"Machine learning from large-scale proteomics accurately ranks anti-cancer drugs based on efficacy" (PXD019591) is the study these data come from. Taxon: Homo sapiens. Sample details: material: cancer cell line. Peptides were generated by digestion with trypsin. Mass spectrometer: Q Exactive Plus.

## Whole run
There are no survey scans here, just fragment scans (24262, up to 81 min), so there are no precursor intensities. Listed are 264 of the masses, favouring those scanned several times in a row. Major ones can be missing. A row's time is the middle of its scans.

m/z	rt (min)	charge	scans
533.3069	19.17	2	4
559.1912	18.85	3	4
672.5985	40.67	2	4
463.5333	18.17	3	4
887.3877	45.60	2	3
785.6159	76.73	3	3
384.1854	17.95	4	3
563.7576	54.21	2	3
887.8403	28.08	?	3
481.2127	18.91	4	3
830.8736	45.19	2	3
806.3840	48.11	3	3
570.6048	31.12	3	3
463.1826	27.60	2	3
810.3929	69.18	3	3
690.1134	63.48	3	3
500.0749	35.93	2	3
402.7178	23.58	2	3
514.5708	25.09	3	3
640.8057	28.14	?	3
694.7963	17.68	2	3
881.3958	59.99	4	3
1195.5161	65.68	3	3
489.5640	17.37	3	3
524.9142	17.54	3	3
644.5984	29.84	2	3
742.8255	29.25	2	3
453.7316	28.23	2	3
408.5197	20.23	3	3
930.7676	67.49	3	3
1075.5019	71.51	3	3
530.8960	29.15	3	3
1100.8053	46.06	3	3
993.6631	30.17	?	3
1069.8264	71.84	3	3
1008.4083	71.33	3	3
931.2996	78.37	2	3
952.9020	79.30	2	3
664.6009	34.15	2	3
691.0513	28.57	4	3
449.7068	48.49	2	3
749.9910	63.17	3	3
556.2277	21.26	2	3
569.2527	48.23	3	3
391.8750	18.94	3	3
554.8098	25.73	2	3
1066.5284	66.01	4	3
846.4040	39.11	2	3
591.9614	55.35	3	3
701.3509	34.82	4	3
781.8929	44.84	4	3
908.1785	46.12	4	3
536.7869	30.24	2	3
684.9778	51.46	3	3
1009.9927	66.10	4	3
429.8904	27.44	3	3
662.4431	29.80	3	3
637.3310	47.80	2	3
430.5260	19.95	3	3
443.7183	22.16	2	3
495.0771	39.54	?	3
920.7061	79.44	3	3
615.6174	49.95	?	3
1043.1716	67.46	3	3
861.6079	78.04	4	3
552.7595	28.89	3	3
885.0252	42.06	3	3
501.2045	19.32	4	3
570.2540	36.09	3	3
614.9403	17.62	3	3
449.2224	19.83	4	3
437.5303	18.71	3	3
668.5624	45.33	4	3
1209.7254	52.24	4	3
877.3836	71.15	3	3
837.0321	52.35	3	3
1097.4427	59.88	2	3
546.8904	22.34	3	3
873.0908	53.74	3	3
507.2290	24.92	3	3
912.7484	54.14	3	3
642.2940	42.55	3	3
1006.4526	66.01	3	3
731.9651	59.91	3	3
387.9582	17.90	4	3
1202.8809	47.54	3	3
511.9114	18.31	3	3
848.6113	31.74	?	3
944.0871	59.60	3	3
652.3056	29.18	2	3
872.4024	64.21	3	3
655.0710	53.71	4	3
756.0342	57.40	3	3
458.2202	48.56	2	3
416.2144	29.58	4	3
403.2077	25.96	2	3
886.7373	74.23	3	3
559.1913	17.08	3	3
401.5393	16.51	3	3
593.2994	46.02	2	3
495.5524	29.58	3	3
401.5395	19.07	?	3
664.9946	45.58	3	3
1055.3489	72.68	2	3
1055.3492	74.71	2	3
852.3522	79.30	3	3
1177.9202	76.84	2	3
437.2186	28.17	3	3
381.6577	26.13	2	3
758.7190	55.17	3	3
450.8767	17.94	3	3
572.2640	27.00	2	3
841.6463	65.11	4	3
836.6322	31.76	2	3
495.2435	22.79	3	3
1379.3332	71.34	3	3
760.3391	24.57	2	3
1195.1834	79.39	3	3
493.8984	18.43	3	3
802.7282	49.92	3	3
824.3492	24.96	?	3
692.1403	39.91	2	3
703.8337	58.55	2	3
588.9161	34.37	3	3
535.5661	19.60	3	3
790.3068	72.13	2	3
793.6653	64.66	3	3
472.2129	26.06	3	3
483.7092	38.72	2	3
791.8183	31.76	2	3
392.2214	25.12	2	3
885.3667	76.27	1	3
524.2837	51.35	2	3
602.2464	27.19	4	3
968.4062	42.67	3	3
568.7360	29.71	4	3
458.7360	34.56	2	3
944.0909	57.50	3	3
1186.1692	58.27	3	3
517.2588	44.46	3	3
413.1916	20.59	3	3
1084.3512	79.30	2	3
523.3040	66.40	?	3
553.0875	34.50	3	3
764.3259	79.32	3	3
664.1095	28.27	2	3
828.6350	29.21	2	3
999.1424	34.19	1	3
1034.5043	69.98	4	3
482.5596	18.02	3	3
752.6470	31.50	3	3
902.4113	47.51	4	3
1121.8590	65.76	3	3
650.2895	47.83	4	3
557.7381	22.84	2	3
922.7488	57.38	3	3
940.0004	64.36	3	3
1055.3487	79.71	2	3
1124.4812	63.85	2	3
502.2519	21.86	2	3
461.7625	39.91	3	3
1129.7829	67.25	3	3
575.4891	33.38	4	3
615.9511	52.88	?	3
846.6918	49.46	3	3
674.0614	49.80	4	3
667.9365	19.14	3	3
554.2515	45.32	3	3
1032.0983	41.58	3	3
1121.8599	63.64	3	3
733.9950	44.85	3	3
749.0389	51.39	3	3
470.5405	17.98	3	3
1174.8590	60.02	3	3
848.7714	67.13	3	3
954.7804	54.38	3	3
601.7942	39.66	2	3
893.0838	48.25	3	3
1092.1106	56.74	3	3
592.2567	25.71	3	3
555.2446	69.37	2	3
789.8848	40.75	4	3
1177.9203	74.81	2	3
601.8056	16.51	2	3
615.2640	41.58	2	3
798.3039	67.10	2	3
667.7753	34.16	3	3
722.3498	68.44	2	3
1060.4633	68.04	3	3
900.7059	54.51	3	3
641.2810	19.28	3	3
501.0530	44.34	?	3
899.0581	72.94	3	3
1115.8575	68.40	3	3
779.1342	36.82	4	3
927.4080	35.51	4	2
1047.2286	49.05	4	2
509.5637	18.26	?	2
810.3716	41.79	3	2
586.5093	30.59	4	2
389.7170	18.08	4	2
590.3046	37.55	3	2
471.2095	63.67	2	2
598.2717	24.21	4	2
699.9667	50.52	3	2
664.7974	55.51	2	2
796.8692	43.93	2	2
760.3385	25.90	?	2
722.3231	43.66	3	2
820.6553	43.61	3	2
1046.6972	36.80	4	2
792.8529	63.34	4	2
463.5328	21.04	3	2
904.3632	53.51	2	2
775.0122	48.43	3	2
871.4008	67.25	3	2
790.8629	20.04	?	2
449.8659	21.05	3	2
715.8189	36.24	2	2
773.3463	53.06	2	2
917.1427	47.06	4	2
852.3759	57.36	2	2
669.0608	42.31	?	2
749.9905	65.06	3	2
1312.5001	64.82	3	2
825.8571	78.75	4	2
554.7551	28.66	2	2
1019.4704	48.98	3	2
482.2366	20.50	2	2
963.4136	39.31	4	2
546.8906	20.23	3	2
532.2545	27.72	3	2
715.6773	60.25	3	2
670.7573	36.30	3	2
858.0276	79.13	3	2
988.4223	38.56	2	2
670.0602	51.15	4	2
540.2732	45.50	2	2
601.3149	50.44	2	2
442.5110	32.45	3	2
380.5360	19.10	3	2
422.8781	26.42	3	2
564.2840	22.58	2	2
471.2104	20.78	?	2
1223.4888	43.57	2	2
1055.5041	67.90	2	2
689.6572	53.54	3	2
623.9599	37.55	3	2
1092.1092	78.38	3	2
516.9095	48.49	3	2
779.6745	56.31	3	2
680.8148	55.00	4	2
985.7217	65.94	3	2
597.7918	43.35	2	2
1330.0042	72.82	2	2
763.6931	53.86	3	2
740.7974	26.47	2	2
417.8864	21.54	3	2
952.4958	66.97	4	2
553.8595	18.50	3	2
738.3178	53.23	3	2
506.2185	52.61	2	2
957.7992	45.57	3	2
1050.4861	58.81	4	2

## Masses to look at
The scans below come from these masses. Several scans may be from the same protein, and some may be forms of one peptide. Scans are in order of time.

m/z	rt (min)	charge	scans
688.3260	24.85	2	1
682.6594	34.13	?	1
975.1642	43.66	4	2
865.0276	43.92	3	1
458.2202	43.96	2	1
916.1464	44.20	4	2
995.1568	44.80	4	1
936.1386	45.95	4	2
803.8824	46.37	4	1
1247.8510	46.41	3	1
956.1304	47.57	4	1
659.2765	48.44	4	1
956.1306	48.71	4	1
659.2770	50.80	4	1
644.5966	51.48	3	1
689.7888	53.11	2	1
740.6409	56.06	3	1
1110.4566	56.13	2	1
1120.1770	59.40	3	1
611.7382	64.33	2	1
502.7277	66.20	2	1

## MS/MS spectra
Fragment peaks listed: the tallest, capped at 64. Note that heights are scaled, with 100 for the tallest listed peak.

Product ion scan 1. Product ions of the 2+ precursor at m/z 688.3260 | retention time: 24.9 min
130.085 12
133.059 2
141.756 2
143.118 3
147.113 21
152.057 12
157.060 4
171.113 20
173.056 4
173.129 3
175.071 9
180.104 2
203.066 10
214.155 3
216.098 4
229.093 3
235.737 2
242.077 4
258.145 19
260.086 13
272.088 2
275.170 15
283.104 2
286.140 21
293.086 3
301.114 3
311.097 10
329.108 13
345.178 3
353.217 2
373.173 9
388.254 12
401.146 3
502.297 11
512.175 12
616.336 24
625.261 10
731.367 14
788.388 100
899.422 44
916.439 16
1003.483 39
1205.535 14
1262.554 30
Top candidate: IGDSSQGDNNLQK [99%]
Fragment ions: 130.085 is y_1-NH3 | 143.118 is a_2 | 147.113 is y_1 | 157.060 is int(SS-H2O) | 171.113 is b_2 | 173.056 is int(GD) | 175.071 is int(SS) | 203.066 is int(DS) | 216.098 is int(SQ) | 229.093 is int(NN) | 242.077 is int(GDS-H2O) | 258.145 is a_3 | 260.086 is int(GDS) | 275.170 is y_2 | 286.140 is b_3 | 301.114 is int(QGD) | 345.178 is a_4 | 373.173 is b_4 | 388.254 is y_3 | 502.297 is y_4 | 616.336 is y_5 | 731.367 is y_6 | 788.388 is y_7 | 899.422 is y_8-NH3 | 916.439 is y_8 | 1003.483 is y_9 | 1205.535 is y_11 | 1262.554 is y_12

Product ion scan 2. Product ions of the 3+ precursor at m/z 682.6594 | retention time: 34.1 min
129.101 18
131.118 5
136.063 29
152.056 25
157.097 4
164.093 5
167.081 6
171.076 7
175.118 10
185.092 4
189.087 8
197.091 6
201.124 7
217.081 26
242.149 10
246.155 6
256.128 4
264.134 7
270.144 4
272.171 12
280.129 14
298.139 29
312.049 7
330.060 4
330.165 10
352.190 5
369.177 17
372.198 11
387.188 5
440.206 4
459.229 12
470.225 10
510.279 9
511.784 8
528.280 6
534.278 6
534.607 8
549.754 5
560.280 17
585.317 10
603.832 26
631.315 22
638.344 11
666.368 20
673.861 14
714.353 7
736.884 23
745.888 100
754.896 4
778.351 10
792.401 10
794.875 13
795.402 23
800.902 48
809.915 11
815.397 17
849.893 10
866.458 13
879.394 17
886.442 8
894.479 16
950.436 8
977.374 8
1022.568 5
Top candidate: TDLQGSAS(+79.97)PSKVEGVHTPR [99%]
Fragment ions: 129.101 is int(GV-CO) | 157.097 is int(GV) | 167.081 is int(PS-H2O) | 175.118 is y_1 | 185.092 is int(PS) | 189.087 is a_2 | 217.081 is b_2 | 242.149 is int(LQ) | 272.171 is y_2 | 330.165 is b_3 | 440.206 is b_4-H2O | 510.279 is y_4 | 511.784 is y_9^2 | 603.832 is y_11^2 | 638.344 is y_12-H3PO4^2 | 666.368 is y_6 | 673.861 is y_13-H3PO4^2 | 745.888 is y_15-H3PO4^2 | 794.875 is y_15^2 | 795.402 is y_7 | 809.915 is y_16-H3PO4^2 | 849.893 is y_16-H2O^2 | 866.458 is y_17-H3PO4^2 | 879.394 is b_17-NH3^2 | 894.479 is y_8 | 1022.568 is y_9

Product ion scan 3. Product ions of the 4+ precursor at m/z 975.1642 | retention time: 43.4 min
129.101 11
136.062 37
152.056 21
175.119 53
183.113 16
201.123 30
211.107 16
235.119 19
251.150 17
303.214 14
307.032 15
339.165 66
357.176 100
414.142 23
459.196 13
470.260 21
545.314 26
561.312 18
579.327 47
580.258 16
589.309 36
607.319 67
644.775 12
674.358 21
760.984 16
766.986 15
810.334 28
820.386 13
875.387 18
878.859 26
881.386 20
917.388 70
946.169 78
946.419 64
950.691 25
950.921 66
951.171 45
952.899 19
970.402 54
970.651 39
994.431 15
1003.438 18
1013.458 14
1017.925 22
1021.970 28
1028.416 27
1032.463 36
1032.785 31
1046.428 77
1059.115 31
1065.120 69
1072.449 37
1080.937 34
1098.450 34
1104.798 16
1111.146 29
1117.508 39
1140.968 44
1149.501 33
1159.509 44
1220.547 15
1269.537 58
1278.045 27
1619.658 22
Top candidate: EVQIHPDSDQISGLHGNS(+79.97)FHSEDEIEY(+79.97)ENQKR [98%]
Fragment ions: 175.119 is y_1 | 201.123 is a_2 | 211.107 is b_2-H2O | 235.119 is int(HP) | 251.150 is int(IH) | 303.214 is y_2 | 339.165 is b_3-H2O | 357.176 is b_3 | 459.196 is y_6^2 | 470.260 is b_4 | 545.314 is y_4 | 579.327 is a_5 | 580.258 is y_8^2 | 589.309 is b_5-H2O | 607.319 is b_5 | 644.775 is y_9^2 | 674.358 is y_5 | 810.334 is y_12^2 | 820.386 is b_15-NH3^2 | 878.859 is y_13^2 | 917.388 is y_6 | 970.651 is parent-H2O^4 | 994.431 is b_26^3 | 1003.438 is b_9-H2O | 1028.416 is y_7-H2O | 1046.428 is y_7 | 1072.449 is y_17-H3PO4^2 | 1140.968 is y_18-H3PO4^2 | 1149.501 is b_10 | 1159.509 is y_8 | 1269.537 is y_21-H3PO4^2 | 1619.658 is y_12

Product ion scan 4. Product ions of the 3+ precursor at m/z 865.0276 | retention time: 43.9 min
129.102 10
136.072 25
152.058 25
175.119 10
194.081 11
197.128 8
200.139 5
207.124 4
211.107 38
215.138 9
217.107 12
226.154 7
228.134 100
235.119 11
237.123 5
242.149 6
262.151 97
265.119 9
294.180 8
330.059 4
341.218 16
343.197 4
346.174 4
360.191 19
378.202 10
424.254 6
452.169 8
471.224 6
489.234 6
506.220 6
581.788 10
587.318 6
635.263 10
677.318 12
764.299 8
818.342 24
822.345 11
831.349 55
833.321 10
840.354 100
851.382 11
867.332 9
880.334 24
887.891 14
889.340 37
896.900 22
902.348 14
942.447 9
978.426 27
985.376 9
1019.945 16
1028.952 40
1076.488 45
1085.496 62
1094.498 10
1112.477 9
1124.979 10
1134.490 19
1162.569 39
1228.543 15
Top candidate: VQLTYLPHGC(+57.02)PKTS(+79.97)S(+79.97)EEEDSR [50%]; VQLTYLPHGC(+57.02)PKT(+79.97)SS(+79.97)EEEDSR [30%]; VQLTYLPHGC(+57.02)PKT(+79.97)S(+79.97)SEEEDSR [10%]
Fragment ions (first sequence): 175.119 is y_1 | 200.139 is a_2 | 211.107 is b_2-NH3 | 228.134 is b_2 | 262.151 is y_2 | 341.218 is b_3 | 343.197 is int(QLT) | 360.191 is int(LTY-H2O) | 378.202 is int(LTY) | 424.254 is b_4-H2O | 452.169 is int(PHGC(+57.02)) | 506.220 is y_4 | 587.318 is b_5-H2O | 635.263 is y_5 | 677.318 is int(PHGC(+57.02)PK) | 764.299 is y_6 | 833.321 is y_7-H3PO4 | 889.340 is y_15-H3PO4^2 | 1134.490 is y_19-H3PO4^2

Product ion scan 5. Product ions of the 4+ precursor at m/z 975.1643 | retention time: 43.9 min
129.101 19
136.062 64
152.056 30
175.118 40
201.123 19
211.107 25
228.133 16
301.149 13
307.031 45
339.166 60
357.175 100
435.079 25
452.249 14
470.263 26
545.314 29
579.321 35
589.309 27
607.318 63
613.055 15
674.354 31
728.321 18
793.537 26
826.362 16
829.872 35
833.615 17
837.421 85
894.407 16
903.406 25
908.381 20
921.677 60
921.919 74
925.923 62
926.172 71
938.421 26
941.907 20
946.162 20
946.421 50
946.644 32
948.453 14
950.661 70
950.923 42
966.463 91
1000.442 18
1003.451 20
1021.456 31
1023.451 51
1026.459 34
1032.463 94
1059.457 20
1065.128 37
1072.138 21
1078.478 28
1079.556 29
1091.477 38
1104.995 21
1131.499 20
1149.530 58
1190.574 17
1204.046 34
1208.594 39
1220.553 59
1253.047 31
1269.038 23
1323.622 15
Same precursor as scan 3. A modification may sit on another residue here, which would move the fragments between the two sites. Recurring here: scan 3's b_3, b_4, b_5, y_1, y_4 and y_5.
Top candidate: EVQIHPDSDQIS(+79.97)GLHGNSFHS(+79.97)EDEIEYENQKR [85%]; EVQIHPDSDQISGLHGNS(+79.97)FHS(+79.97)EDEIEYENQKR [10%]
Fragment ions (first sequence): 175.118 is y_1 | 201.123 is a_2 | 211.107 is b_2-H2O | 228.133 is int(VQ) | 339.166 is b_3-H2O | 357.175 is b_3 | 452.249 is b_4-H2O | 470.263 is b_4 | 545.314 is y_4 | 579.321 is a_5 | 589.309 is b_5-H2O | 607.318 is b_5 | 674.354 is y_5 | 829.872 is y_13-H3PO4^2 | 837.421 is y_6 | 903.406 is y_14-H3PO4^2 | 948.453 is y_7-H2O | 950.661 is parent-H3PO4^4 | 966.463 is y_7 | 1003.451 is b_9-H2O | 1021.456 is b_9 | 1032.463 is y_17-H3PO4^2 | 1079.556 is y_8 | 1131.499 is b_10-H2O | 1149.530 is b_10 | 1190.574 is y_9-H2O | 1208.594 is y_9 | 1323.622 is y_10

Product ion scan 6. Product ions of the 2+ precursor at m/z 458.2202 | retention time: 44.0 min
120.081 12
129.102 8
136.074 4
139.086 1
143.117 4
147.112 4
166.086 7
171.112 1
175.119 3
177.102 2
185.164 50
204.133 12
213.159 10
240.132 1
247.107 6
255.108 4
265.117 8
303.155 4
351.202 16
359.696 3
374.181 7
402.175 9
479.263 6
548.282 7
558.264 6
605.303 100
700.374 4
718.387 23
Top candidate: VLGS(+79.97)GAFGK [99%]
Fragment ions: 120.081 is F immonium | 129.102 is y_1-H2O | 143.117 is int(LG-CO) | 147.112 is y_1 | 171.112 is int(LG) | 185.164 is a_2 | 204.133 is y_2 | 213.159 is b_2 | 240.132 is y_5^2 | 303.155 is y_7-H3PO4^2 | 351.202 is y_3 | 359.696 is y_8-H3PO4^2 | 479.263 is y_5 | 548.282 is y_6-H3PO4 | 605.303 is y_7-H3PO4 | 718.387 is y_8-H3PO4

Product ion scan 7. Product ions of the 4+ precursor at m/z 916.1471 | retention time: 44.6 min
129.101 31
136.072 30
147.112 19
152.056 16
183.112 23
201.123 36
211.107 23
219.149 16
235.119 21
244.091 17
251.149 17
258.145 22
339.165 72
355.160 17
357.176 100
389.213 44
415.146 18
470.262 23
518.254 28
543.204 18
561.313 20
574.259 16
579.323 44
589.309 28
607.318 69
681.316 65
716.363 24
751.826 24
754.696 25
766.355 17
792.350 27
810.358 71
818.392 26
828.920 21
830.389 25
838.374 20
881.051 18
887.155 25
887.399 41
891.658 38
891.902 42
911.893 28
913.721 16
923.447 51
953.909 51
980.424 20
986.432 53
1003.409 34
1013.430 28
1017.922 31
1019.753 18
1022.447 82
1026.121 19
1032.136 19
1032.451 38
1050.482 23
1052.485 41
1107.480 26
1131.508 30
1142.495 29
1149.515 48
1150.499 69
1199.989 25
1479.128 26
Against scan 3, this peptide measures about 236.07 Da lighter. The peaks in common include scan 3's b_3, b_4, b_5 and b_10. Moved by the same mass: scan 3's y_6 to 681.316 (y_5 here), y_7 to 810.358 (y_6 here), y_8 to 923.447 (y_7 here).
Top candidate: EVQIHPDSDQISGLHGNSFHS(+79.97)EDEIEYENQK [70%]; EVQIHPDSDQISGLHGNS(+79.97)FHSEDEIEYENQK [10%]; EVQIHPDSDQIS(+79.97)GLHGNSFHSEDEIEYENQK [5%]
Fragment ions (first sequence): 129.101 is y_1-H2O | 147.112 is y_1 | 201.123 is a_2 | 211.107 is b_2-H2O | 235.119 is int(HP) | 244.091 is int(DQ) | 251.149 is int(IH) | 258.145 is y_2-NH3 | 339.165 is b_3-H2O | 357.176 is b_3 | 389.213 is y_3 | 415.146 is int(PDSD) | 470.262 is b_4 | 518.254 is y_4 | 543.204 is int(PDSDQ) | 579.323 is a_5 | 589.309 is b_5-H2O | 607.318 is b_5 | 681.316 is y_5 | 751.826 is y_12-H3PO4^2 | 792.350 is y_6-H2O | 810.358 is y_6 | 838.374 is y_21^3 | 881.051 is y_22^3 | 891.658 is parent-H3PO4^4 | 891.902 is parent-H3PO4^4 iso1 | 911.893 is parent-NH3^4 | 913.721 is b_24^3 | 923.447 is y_7 | 1003.409 is y_16^2 | 1052.485 is y_8 | 1131.508 is b_10-H2O | 1149.515 is b_10 | 1150.499 is y_9-NH3 | 1479.128 is y_26-H3PO4^2

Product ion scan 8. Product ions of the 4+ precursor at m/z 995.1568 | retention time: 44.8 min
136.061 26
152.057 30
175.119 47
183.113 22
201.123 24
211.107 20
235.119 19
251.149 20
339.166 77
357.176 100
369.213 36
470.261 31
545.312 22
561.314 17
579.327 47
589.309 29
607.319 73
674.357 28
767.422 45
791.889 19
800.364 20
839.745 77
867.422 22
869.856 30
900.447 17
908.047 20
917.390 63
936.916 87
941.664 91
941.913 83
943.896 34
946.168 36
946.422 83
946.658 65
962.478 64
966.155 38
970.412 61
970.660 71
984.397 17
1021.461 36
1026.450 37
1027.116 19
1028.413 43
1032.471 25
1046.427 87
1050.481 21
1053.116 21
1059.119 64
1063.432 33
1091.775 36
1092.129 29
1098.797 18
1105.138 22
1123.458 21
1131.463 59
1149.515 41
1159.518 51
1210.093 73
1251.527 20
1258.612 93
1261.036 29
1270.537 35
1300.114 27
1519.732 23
Top candidate: EVQIHPDSDQISGLHGNS(+79.97)FHS(+79.97)EDEIEY(+79.97)ENQKR [45%]; EVQIHPDSDQIS(+79.97)GLHGNSFHS(+79.97)EDEIEY(+79.97)ENQKR [35%]; anything else [20%]
Fragment ions (first sequence): 175.119 is y_1 | 201.123 is a_2 | 211.107 is b_2-H2O | 339.166 is b_3-H2O | 357.176 is b_3 | 470.261 is b_4 | 545.312 is y_4 | 579.327 is a_5 | 589.309 is b_5-H2O | 607.319 is b_5 | 674.357 is y_5 | 869.856 is y_13-H3PO4^2 | 917.390 is y_6 | 970.660 is parent-H3PO4^4 | 1021.461 is b_9 | 1028.413 is y_7-H2O | 1046.427 is y_7 | 1149.515 is b_10 | 1159.518 is y_8 | 1270.537 is y_9-H2O | 1519.732 is b_14

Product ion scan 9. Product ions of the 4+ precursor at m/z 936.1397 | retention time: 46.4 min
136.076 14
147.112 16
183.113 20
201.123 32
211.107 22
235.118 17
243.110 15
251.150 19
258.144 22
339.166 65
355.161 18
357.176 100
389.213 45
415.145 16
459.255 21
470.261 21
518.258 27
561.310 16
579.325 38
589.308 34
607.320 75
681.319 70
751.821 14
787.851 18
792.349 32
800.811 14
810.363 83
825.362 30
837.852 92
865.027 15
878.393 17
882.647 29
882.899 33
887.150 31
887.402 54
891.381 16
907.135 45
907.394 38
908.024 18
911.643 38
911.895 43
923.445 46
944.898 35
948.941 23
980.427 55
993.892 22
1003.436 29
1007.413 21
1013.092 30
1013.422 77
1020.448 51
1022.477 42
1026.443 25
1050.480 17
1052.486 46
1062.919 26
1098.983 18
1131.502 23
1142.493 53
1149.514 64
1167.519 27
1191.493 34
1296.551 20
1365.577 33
Compared with scan 3, this peptide measures about 156.10 Da lighter. The peaks in common include that scan's b_3, b_4, b_5 and b_10. Moved by the same mass, divided by the ion's charge: scan 3's y_2 to 147.112 (y_1 here), y_4 to 389.213 (y_3 here), y_5 to 518.258 (y_4 here), y_13^2 to 800.811 (y_12^2 here).
Top candidate: EVQIHPDSDQISGLHGNS(+79.97)FHS(+79.97)EDEIEYENQK [80%]; EVQIHPDSDQIS(+79.97)GLHGNSFHS(+79.97)EDEIEYENQK [20%]
Fragment ions (first sequence): 136.076 is Y immonium | 147.112 is y_1 | 201.123 is a_2 | 211.107 is b_2-H2O | 235.118 is int(HP) | 243.110 is int(NQ) | 251.150 is int(IH) | 258.144 is y_2-NH3 | 339.166 is b_3-H2O | 357.176 is b_3 | 389.213 is y_3 | 415.145 is int(PDSD) | 470.261 is b_4 | 518.258 is y_4 | 579.325 is a_5 | 589.308 is b_5-H2O | 607.320 is b_5 | 681.319 is y_5 | 751.821 is y_12-H3PO4^2 | 792.349 is y_6-H2O | 800.811 is y_12^2 | 810.363 is y_6 | 825.362 is y_13-H3PO4^2 | 911.643 is parent-H3PO4^4 | 911.895 is parent-H3PO4^4 iso1 | 923.445 is y_7 | 948.941 is b_18-H3PO4^2 | 1003.436 is b_9-H2O | 1022.477 is b_19-H3PO4^2 | 1052.486 is y_8 | 1062.919 is y_17-H3PO4^2 | 1131.502 is b_10-H2O | 1149.514 is b_10 | 1167.519 is y_9 | 1191.493 is y_20-H3PO4^2 | 1296.551 is y_10 | 1365.577 is y_11-H3PO4

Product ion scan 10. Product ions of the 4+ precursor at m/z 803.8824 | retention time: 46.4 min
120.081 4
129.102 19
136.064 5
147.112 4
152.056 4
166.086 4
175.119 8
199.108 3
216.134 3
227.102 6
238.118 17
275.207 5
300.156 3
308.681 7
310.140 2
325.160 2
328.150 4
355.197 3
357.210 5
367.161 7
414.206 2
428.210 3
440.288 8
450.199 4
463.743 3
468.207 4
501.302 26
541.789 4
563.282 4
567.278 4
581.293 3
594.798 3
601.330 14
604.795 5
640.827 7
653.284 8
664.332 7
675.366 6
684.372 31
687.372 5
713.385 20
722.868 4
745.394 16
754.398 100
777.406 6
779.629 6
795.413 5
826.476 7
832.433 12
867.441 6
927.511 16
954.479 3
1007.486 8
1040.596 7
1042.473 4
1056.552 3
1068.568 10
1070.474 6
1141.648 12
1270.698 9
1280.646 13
Top candidate: (-17.03)-QGRPS(+79.97)PTSPVKPSS(+79.97)PASKPDGPAELPLTDR [20%]; (-17.03)-QGRPSPTS(+79.97)PVKPSS(+79.97)PASKPDGPAELPLTDR [20%]; anything else [60%]
Fragment ions (first sequence): 175.119 is y_1 | 325.160 is b_3 | 601.330 is y_5 | 640.827 is y_12^2 | 832.433 is y_16^2 | 1042.473 is a_10 | 1068.568 is y_10 | 1070.474 is b_10 | 1280.646 is y_12

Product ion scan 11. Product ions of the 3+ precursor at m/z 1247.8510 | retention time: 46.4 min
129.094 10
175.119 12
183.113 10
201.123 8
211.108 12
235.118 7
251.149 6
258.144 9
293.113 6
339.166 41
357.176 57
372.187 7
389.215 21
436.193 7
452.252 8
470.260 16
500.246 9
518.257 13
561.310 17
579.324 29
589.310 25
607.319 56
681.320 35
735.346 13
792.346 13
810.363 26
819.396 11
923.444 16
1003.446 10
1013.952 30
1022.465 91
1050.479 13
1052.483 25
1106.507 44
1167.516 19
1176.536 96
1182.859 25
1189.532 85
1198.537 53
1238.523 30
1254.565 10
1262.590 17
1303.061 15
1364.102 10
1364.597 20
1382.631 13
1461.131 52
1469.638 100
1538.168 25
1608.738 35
Top candidate: EVQIHPDSDQISGLHGNS(+79.97)FHS(+79.97)EDEIEYENQK [45%]; EVQIHPDSDQIS(+79.97)GLHGNSFHS(+79.97)EDEIEYENQK [20%]; EVQIHPDSDQIS(+79.97)GLHGNS(+79.97)FHSEDEIEYENQK [10%]; EVQIHPDS(+79.97)DQISGLHGNSFHS(+79.97)EDEIEYENQK [5%]; anything else [20%]
Fragment ions (first sequence): 201.123 is a_2 | 211.108 is b_2-H2O | 235.118 is int(HP) | 251.149 is int(IH) | 258.144 is y_2-NH3 | 293.113 is int(EY) | 339.166 is b_3-H2O | 357.176 is b_3 | 372.187 is y_3-NH3 | 389.215 is y_3 | 452.252 is b_4-H2O | 470.260 is b_4 | 500.246 is y_4-H2O | 518.257 is y_4 | 579.324 is a_5 | 589.310 is b_5-H2O | 607.319 is b_5 | 681.320 is y_5 | 792.346 is y_6-H2O | 810.363 is y_6 | 819.396 is b_7 | 923.444 is y_7 | 1003.446 is b_9-H2O | 1052.483 is y_8 | 1167.516 is y_9 | 1262.590 is b_11

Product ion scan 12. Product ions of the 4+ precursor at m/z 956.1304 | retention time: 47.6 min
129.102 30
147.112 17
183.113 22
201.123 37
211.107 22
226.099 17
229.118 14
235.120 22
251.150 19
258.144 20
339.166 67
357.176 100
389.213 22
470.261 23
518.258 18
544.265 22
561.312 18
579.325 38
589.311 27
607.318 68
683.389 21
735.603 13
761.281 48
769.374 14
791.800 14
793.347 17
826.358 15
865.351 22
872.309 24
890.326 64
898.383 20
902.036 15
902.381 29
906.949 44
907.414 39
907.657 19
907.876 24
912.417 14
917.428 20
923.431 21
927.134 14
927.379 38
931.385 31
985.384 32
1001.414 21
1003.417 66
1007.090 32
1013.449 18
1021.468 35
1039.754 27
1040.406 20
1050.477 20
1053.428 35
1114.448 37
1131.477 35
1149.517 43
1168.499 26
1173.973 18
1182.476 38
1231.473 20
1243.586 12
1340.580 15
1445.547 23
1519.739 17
Compared with scan 3, the neutral mass is about 76.14 Da lighter. Shared peaks include scan 3's b_3, b_4, b_5 and b_10.
Top candidate: EVQIHPDSDQISGLHGNS(+79.97)FHS(+79.97)EDEIEY(+79.97)ENQK [55%]; EVQIHPDSDQIS(+79.97)GLHGNSFHS(+79.97)EDEIEY(+79.97)ENQK [40%]
Fragment ions (first sequence): 129.102 is y_1-H2O | 147.112 is y_1 | 201.123 is a_2 | 211.107 is b_2-H2O | 229.118 is b_2 | 235.120 is int(HP) | 251.150 is int(IH) | 258.144 is y_2-NH3 | 339.166 is b_3-H2O | 357.176 is b_3 | 389.213 is y_3 | 470.261 is b_4 | 518.258 is y_4 | 579.325 is a_5 | 589.311 is b_5-H2O | 607.318 is b_5 | 761.281 is y_5 | 791.800 is y_12-H3PO4^2 | 865.351 is y_13-H3PO4^2 | 872.309 is y_6-H2O | 890.326 is y_6 | 1003.417 is y_7 | 1021.468 is b_9 | 1114.448 is y_8-H2O | 1131.477 is b_20-NH3^2 | 1149.517 is b_10 | 1231.473 is y_30^3 | 1445.547 is y_11-H3PO4 | 1519.739 is b_14

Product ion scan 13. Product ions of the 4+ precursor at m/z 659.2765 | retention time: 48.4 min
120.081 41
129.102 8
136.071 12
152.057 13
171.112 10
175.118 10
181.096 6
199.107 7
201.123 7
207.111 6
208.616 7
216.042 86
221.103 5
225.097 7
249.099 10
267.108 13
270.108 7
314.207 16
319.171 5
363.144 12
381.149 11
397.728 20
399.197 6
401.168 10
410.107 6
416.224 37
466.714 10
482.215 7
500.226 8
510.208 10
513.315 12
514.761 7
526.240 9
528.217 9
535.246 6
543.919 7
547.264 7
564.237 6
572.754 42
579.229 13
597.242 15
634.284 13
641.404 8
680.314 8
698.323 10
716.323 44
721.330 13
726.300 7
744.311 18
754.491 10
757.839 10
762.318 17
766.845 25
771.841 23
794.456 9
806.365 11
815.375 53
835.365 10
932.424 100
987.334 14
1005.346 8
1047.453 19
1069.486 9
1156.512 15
Top candidate: EHNFSFY(+79.97)PTFQSHPNSSMPGSR [95%]; EHNFS(+79.97)FYPTFQSHPNSSMPGSR [5%]
Fragment ions (first sequence): 120.081 is F immonium | 171.112 is int(PT-CO) | 175.118 is y_1 | 181.096 is int(PT-H2O) | 199.107 is int(PT) | 208.616 is y_4^2 | 216.042 is Y(ph) immonium | 225.097 is int(SH) | 249.099 is b_2-H2O | 267.108 is b_2 | 319.171 is y_3 | 363.144 is b_3-H2O | 381.149 is b_3 | 399.197 is y_4-NH3 | 416.224 is y_4 | 466.714 is y_9^2 | 500.226 is a_4 | 510.208 is b_4-H2O | 526.240 is y_10-H2O^2 | 528.217 is b_4 | 535.246 is y_10^2 | 543.919 is y_15^3 | 547.264 is y_5 | 564.237 is y_19^4 | 597.242 is b_5-H2O | 698.323 is int(PTFQSH) | 716.323 is y_13^2 | 721.330 is y_7 | 744.311 is b_6-H2O | 757.839 is y_14-H2O^2 | 762.318 is b_6 | 766.845 is y_14^2 | 806.365 is y_15-H2O^2 | 815.375 is y_15^2 | 835.365 is y_8 | 932.424 is y_9 | 987.334 is b_7-H2O | 1005.346 is b_7 | 1069.486 is y_10 | 1156.512 is y_11

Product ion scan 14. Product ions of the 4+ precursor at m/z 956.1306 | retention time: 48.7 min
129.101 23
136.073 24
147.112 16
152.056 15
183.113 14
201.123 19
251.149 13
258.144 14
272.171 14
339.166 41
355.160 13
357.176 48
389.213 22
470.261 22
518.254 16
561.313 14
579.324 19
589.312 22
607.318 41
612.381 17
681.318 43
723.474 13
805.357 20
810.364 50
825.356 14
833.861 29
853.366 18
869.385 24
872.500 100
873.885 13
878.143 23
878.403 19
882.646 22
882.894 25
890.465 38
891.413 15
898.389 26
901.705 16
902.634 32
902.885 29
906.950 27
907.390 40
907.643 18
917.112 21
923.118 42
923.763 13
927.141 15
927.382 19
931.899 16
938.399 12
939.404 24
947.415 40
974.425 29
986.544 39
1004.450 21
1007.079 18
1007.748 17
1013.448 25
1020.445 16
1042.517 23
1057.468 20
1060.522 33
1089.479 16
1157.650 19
Top candidate: EVQIHPDS(+79.97)DQIS(+79.97)GLHGNSFHS(+79.97)EDEIEYENQK [45%]; EVQIHPDS(+79.97)DQISGLHGNS(+79.97)FHS(+79.97)EDEIEYENQK [25%]; EVQIHPDSDQIS(+79.97)GLHGNS(+79.97)FHS(+79.97)EDEIEYENQK [10%]; EVQIHPDS(+79.97)DQIS(+79.97)GLHGNS(+79.97)FHSEDEIEYENQK [10%]; anything else [10%]
Fragment ions (first sequence): 129.101 is y_1-H2O | 136.073 is Y immonium | 147.112 is y_1 | 201.123 is a_2 | 258.144 is y_2-NH3 | 339.166 is b_3-H2O | 357.176 is b_3 | 389.213 is y_3 | 470.261 is b_4 | 518.254 is y_4 | 579.324 is a_5 | 589.312 is b_5-H2O | 607.318 is b_5 | 681.318 is y_5 | 810.364 is y_6 | 825.356 is y_13-H3PO4^2

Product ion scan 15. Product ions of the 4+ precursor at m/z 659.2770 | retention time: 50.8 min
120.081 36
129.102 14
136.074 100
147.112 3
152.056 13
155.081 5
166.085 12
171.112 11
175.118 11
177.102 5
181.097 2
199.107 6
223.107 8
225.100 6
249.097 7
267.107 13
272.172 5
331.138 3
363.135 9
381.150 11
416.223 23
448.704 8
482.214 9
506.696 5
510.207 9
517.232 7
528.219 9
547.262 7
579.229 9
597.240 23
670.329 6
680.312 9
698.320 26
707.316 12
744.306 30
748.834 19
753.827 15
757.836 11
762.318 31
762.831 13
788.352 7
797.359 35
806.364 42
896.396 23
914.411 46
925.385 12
The same precursor as scan 13, but 2 min later. A modification may sit on another residue here, which would move the fragments between the two sites. Recurring here: scan 13's b_2, b_3, b_4, b_6, y_1, y_4 and y_5.
Top candidate: EHNFSFYPTFQSHPNSS(+79.97)MPGSR [55%]; EHNFSFYPTFQSHPNS(+79.97)SMPGSR [40%]
Fragment ions (first sequence): 120.081 is F immonium | 136.074 is Y immonium | 155.081 is int(PG) | 171.112 is int(PT-CO) | 175.118 is y_1 | 181.097 is int(PT-H2O) | 199.107 is int(PT) | 249.097 is b_2-H2O | 267.107 is b_2 | 363.135 is b_3-H2O | 381.150 is b_3 | 416.223 is y_4 | 506.696 is y_9^2 | 510.207 is b_4-H2O | 528.219 is b_4 | 547.262 is y_5 | 597.240 is b_5-H2O | 698.320 is int(PTFQSH) | 707.316 is y_13-H3PO4^2 | 744.306 is b_6-H2O | 757.836 is y_14-H3PO4^2 | 762.318 is b_6 | 806.364 is y_15-H3PO4^2 | 914.411 is y_9-H3PO4 | 925.385 is b_7

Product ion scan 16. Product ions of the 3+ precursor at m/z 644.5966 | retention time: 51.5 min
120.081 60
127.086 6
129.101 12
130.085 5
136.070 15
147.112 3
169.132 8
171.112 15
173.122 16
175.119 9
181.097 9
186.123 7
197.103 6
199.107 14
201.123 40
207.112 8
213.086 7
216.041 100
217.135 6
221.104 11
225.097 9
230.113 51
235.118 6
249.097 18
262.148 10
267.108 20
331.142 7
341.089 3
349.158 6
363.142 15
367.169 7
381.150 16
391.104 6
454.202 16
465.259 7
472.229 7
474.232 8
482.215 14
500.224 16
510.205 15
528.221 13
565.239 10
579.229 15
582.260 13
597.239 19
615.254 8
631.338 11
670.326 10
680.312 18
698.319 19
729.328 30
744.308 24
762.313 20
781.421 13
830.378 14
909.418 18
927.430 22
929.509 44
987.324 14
Compared with scan 13, this peptide measures about 702.31 Da lighter. The peaks in common include scan 13's b_2, b_3, b_4 and b_6. Moved by the same mass: scan 13's y_9 to 230.113 (y_2 here), y_10 to 367.169 (y_3 here), y_11 to 454.202 (y_4 here).
Top candidate: EHNFSFY(+79.97)PTFQSHPN [90%]; EHNFS(+79.97)FYPTFQSHPN [5%]
Fragment ions (first sequence): 120.081 is F immonium | 171.112 is int(PT-CO) | 181.097 is int(PT-H2O) | 197.103 is int(SH-CO) | 199.107 is int(PT) | 213.086 is y_2-NH3 | 216.041 is Y(ph) immonium | 225.097 is int(SH) | 230.113 is y_2 | 235.118 is int(HP) | 249.097 is b_2-H2O | 267.108 is b_2 | 341.089 is int(Y(+79.97)P) | 349.158 is y_3-H2O | 363.142 is b_3-H2O | 367.169 is y_3 | 381.150 is b_3 | 391.104 is int(FY(+79.97)) | 454.202 is y_4 | 474.232 is int(PTFQ) | 500.224 is a_4 | 510.205 is b_4-H2O | 528.221 is b_4 | 565.239 is y_5-NH3 | 582.260 is y_5 | 597.239 is b_5-H2O | 615.254 is b_5 | 698.319 is int(PTFQSH) | 729.328 is y_6 | 744.308 is b_6-H2O | 762.313 is b_6 | 830.378 is y_7 | 909.418 is y_8-H2O | 927.430 is y_8

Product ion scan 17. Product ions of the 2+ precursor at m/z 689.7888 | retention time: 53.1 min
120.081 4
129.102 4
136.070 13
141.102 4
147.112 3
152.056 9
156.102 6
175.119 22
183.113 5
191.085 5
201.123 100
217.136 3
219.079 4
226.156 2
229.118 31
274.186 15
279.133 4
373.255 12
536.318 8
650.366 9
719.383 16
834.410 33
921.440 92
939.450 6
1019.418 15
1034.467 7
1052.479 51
Top candidate: DIMSDS(+79.97)NYVVR [99%]
Fragment ions: 175.119 is y_1 | 191.085 is int(MS-CO) | 201.123 is a_2 | 219.079 is int(MS) | 229.118 is b_2 | 274.186 is y_2 | 373.255 is y_3 | 536.318 is y_4 | 650.366 is y_5 | 719.383 is y_6-H3PO4 | 834.410 is y_7-H3PO4 | 921.440 is y_8-H3PO4 | 1019.418 is y_8 | 1052.479 is y_9-H3PO4

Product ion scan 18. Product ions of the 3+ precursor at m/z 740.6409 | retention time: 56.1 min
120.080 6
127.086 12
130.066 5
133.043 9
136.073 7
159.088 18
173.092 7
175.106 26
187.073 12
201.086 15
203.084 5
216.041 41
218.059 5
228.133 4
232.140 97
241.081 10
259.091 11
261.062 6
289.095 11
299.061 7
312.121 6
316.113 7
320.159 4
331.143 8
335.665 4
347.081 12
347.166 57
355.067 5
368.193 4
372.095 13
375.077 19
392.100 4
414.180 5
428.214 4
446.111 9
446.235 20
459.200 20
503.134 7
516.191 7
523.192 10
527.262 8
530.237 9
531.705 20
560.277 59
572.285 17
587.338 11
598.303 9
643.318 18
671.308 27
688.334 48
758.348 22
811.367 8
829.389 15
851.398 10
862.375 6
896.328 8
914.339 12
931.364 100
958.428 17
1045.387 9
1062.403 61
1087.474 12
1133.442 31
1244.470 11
Top candidate: LGC(+57.02)QLADAEEAMY(+79.97)QNVDGR [99%]
Fragment ions: 133.043 is C(cam) immonium | 136.073 is Y immonium | 173.092 is int(AE-CO) | 187.073 is int(AD) | 201.086 is int(AE) | 203.084 is int(AM) | 216.041 is Y(ph) immonium | 218.059 is int(GC(+57.02)) | 232.140 is y_2 | 241.081 is int(EE-H2O) | 259.091 is int(EE) | 289.095 is int(C(+57.02)Q) | 316.113 is int(DAE) | 331.143 is b_3 | 335.665 is y_6-H2O^2 | 347.081 is int(MY(+79.97)-CO) | 347.166 is y_3 | 372.095 is int(Y(+79.97)Q) | 375.077 is int(MY(+79.97)) | 428.214 is int(QLAD) | 446.111 is int(AMY(+79.97)) | 446.235 is y_4 | 459.200 is b_4 | 503.134 is int(MY(+79.97)Q) | 523.192 is y_8-NH3^2 | 531.705 is y_8^2 | 560.277 is y_5 | 572.285 is b_5 | 643.318 is b_6 | 671.308 is y_6-NH3 | 688.334 is y_6 | 758.348 is b_7 | 811.367 is b_8-H2O | 829.389 is b_8 | 914.339 is y_7-NH3 | 931.364 is y_7 | 958.428 is b_9 | 1045.387 is y_8-NH3 | 1062.403 is y_8 | 1087.474 is b_10 | 1133.442 is y_9 | 1244.470 is y_10-H2O

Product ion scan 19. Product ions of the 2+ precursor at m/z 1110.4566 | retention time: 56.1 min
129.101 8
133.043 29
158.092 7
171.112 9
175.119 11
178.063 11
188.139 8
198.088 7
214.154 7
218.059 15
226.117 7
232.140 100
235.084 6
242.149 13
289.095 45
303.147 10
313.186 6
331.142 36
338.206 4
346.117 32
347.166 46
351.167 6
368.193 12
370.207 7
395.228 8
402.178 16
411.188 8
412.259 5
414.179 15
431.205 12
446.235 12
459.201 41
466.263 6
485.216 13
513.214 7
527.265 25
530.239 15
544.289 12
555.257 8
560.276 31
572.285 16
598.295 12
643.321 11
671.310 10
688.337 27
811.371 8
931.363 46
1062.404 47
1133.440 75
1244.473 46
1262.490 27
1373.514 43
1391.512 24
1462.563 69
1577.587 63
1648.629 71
The same neutral mass as scan 18, in a different charge state and at about the same time. The peaks in common include scan 18's y_2, y_3, y_4, y_5, y_6, y_7, y_8 and y_9.
Top candidate: LGC(+57.02)QLADAEEAMY(+79.97)QNVDGR [99%]
Fragment ions: 133.043 is C(cam) immonium | 158.092 is y_1-NH3 | 171.112 is b_2 | 175.119 is y_1 | 214.154 is int(QL-CO) | 218.059 is int(GC(+57.02)) | 232.140 is y_2 | 242.149 is int(QL) | 289.095 is int(C(+57.02)Q) | 303.147 is a_3 | 313.186 is int(QLA) | 331.142 is b_3 | 346.117 is int(GC(+57.02)Q) | 347.166 is y_3 | 402.178 is int(C(+57.02)QL) | 431.205 is a_4 | 446.235 is y_4 | 459.201 is b_4 | 544.289 is a_5 | 555.257 is b_5-NH3 | 560.276 is y_5 | 572.285 is b_5 | 643.321 is b_6 | 671.310 is y_6-NH3 | 688.337 is y_6 | 811.371 is b_8-H2O | 931.363 is y_7 | 1062.404 is y_8 | 1133.440 is y_9 | 1244.473 is y_10-H2O | 1262.490 is y_10 | 1373.514 is y_11-H2O | 1462.563 is y_12 | 1577.587 is y_13 | 1648.629 is y_14

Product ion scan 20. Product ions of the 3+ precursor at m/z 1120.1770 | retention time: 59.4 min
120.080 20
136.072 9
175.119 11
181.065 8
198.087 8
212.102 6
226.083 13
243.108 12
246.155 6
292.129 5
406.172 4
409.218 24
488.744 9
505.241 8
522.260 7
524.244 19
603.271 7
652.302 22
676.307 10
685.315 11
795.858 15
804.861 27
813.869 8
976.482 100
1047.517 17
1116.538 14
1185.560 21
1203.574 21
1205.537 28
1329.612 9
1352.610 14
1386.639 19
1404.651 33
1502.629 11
Top candidate: QNPTVGSHC(+57.02)AGLFSTSVLGGSSS(+79.97)APNLQDYAR [70%]; QNPTVGSHC(+57.02)AGLFSTSVLGGSS(+79.97)SAPNLQDYAR [15%]; anything else [15%]
Fragment ions (first sequence): 120.080 is F immonium | 175.119 is y_1 | 212.102 is int(NP) | 226.083 is b_2-NH3 | 243.108 is b_2 | 246.155 is y_2 | 409.218 is y_3 | 488.744 is y_8^2 | 522.260 is b_5-H2O | 524.244 is y_4 | 603.271 is b_12-NH3^2 | 652.302 is y_5 | 676.307 is b_13-H2O^2 | 685.315 is b_13^2 | 813.869 is b_16-H2O^2 | 976.482 is y_8 | 1047.517 is y_9 | 1116.538 is y_10-H3PO4 | 1203.574 is y_11-H3PO4 | 1205.537 is b_12-NH3 | 1352.610 is b_13-NH3 | 1404.651 is y_14-H3PO4 | 1502.629 is y_14

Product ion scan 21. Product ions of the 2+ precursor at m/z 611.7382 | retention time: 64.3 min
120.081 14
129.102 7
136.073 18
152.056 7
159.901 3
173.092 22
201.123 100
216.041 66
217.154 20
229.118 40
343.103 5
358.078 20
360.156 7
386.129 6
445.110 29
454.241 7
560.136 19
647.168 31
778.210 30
Top candidate: DIMSDS(+79.97)NYVV [20%]; DIMSDSNY(+79.97)VV [20%]; DIMS(+79.97)DSNYVV [10%]; anything else [50%]
Fragment ions (first sequence): 136.073 is Y immonium | 201.123 is a_2 | 217.154 is y_2 | 229.118 is b_2 | 360.156 is b_3 | 445.110 is int(S(+79.97)NY) | 560.136 is int(DS(+79.97)NY)

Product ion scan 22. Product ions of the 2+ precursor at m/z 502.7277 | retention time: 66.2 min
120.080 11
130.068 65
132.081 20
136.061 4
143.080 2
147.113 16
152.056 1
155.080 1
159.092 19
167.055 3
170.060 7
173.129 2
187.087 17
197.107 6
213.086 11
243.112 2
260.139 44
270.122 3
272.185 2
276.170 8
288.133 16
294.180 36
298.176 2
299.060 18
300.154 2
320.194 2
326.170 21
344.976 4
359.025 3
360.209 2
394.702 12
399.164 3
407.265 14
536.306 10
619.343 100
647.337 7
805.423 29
Top candidate: TWT(+79.97)EIFK [99%]
Fragment ions: 120.080 is F immonium | 147.113 is y_1 | 159.092 is W immonium | 260.139 is a_2 | 270.122 is b_2-H2O | 276.170 is y_2-H2O | 288.133 is b_2 | 294.180 is y_2 | 407.265 is y_3 | 536.306 is y_4 | 619.343 is y_5-H3PO4 | 805.423 is y_6-H3PO4

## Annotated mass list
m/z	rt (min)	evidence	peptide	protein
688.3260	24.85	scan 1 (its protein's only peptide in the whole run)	IGDSSQGDNNLQK	UBE3A (rests on one peptide)
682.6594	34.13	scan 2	TDLQGSAS(+79.97)PSKVEGVHTPR	PACS1
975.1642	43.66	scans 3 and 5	EVQIHPDSDQISGLHGNS(+79.97)FHSEDEIEY(+79.97)ENQKR	FLT3
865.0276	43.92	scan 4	VQLTYLPHGC(+57.02)PKTS(+79.97)S(+79.97)EEEDSR (site uncertain)	PPIP5K2
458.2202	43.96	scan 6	VLGS(+79.97)GAFGK	FLT3 (or a close relative)
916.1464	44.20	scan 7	EVQIHPDSDQISGLHGNSFHS(+79.97)EDEIEYENQK (site uncertain)	FLT3
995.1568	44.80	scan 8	EVQIHPDSDQISGLHGNS(+79.97)FHS(+79.97)EDEIEY(+79.97)ENQKR (only a guess)	FLT3, if the peptide is right
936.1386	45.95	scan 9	EVQIHPDSDQISGLHGNS(+79.97)FHS(+79.97)EDEIEYENQK (site uncertain)	FLT3
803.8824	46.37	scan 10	(-17.03)-QGRPS(+79.97)PTSPVKPSS(+79.97)PASKPDGPAELPLTDR (only a guess)	RAPGEF1, if the peptide is right
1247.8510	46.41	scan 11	EVQIHPDSDQISGLHGNS(+79.97)FHS(+79.97)EDEIEYENQK (site uncertain)	FLT3
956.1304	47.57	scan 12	EVQIHPDSDQISGLHGNS(+79.97)FHS(+79.97)EDEIEY(+79.97)ENQK (site uncertain)	FLT3
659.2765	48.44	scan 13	EHNFSFY(+79.97)PTFQSHPNSSMPGSR (site uncertain)	FLT3
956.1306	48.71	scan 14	EVQIHPDS(+79.97)DQIS(+79.97)GLHGNSFHS(+79.97)EDEIEYENQK (site uncertain)	FLT3
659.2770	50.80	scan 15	EHNFSFYPTFQSHPNSS(+79.97)MPGSR (site uncertain)	FLT3
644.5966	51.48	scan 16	EHNFSFY(+79.97)PTFQSHPN (site uncertain)	FLT3
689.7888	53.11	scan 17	DIMSDS(+79.97)NYVVR	FLT3
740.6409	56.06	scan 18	LGC(+57.02)QLADAEEAMY(+79.97)QNVDGR	FLT3
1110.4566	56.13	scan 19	LGC(+57.02)QLADAEEAMY(+79.97)QNVDGR	FLT3
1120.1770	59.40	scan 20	QNPTVGSHC(+57.02)AGLFSTSVLGGSSS(+79.97)APNLQDYAR (site uncertain)	PPIP5K2
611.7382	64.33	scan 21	DIMSDS(+79.97)NYVV (only a guess)	FLT3, if the peptide is right
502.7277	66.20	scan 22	TWT(+79.97)EIFK	FLT3

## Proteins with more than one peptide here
- Scans 3, 5, 6, 7, 9, 11, 12, 13, 14, 15, 16, 17, 18, 19 and 22: 8 peptides of Receptor-type tyrosine-protein kinase FLT3 (FLT3, P36888). These scans cover residues 615-623, 713-773, 835-845 and 943-961 of its 993 residues. 1 of the peptides could also come from a close relative. Scans 8 and 21 may belong here too.
- Scans 4 and 20: 2 peptides of Inositol hexakisphosphate and diphosphoinositol-pentakisphosphate kinase 2 (PPIP5K2, O43314). These scans cover residues 479-499 and 1052-1083 of its 1243 residues.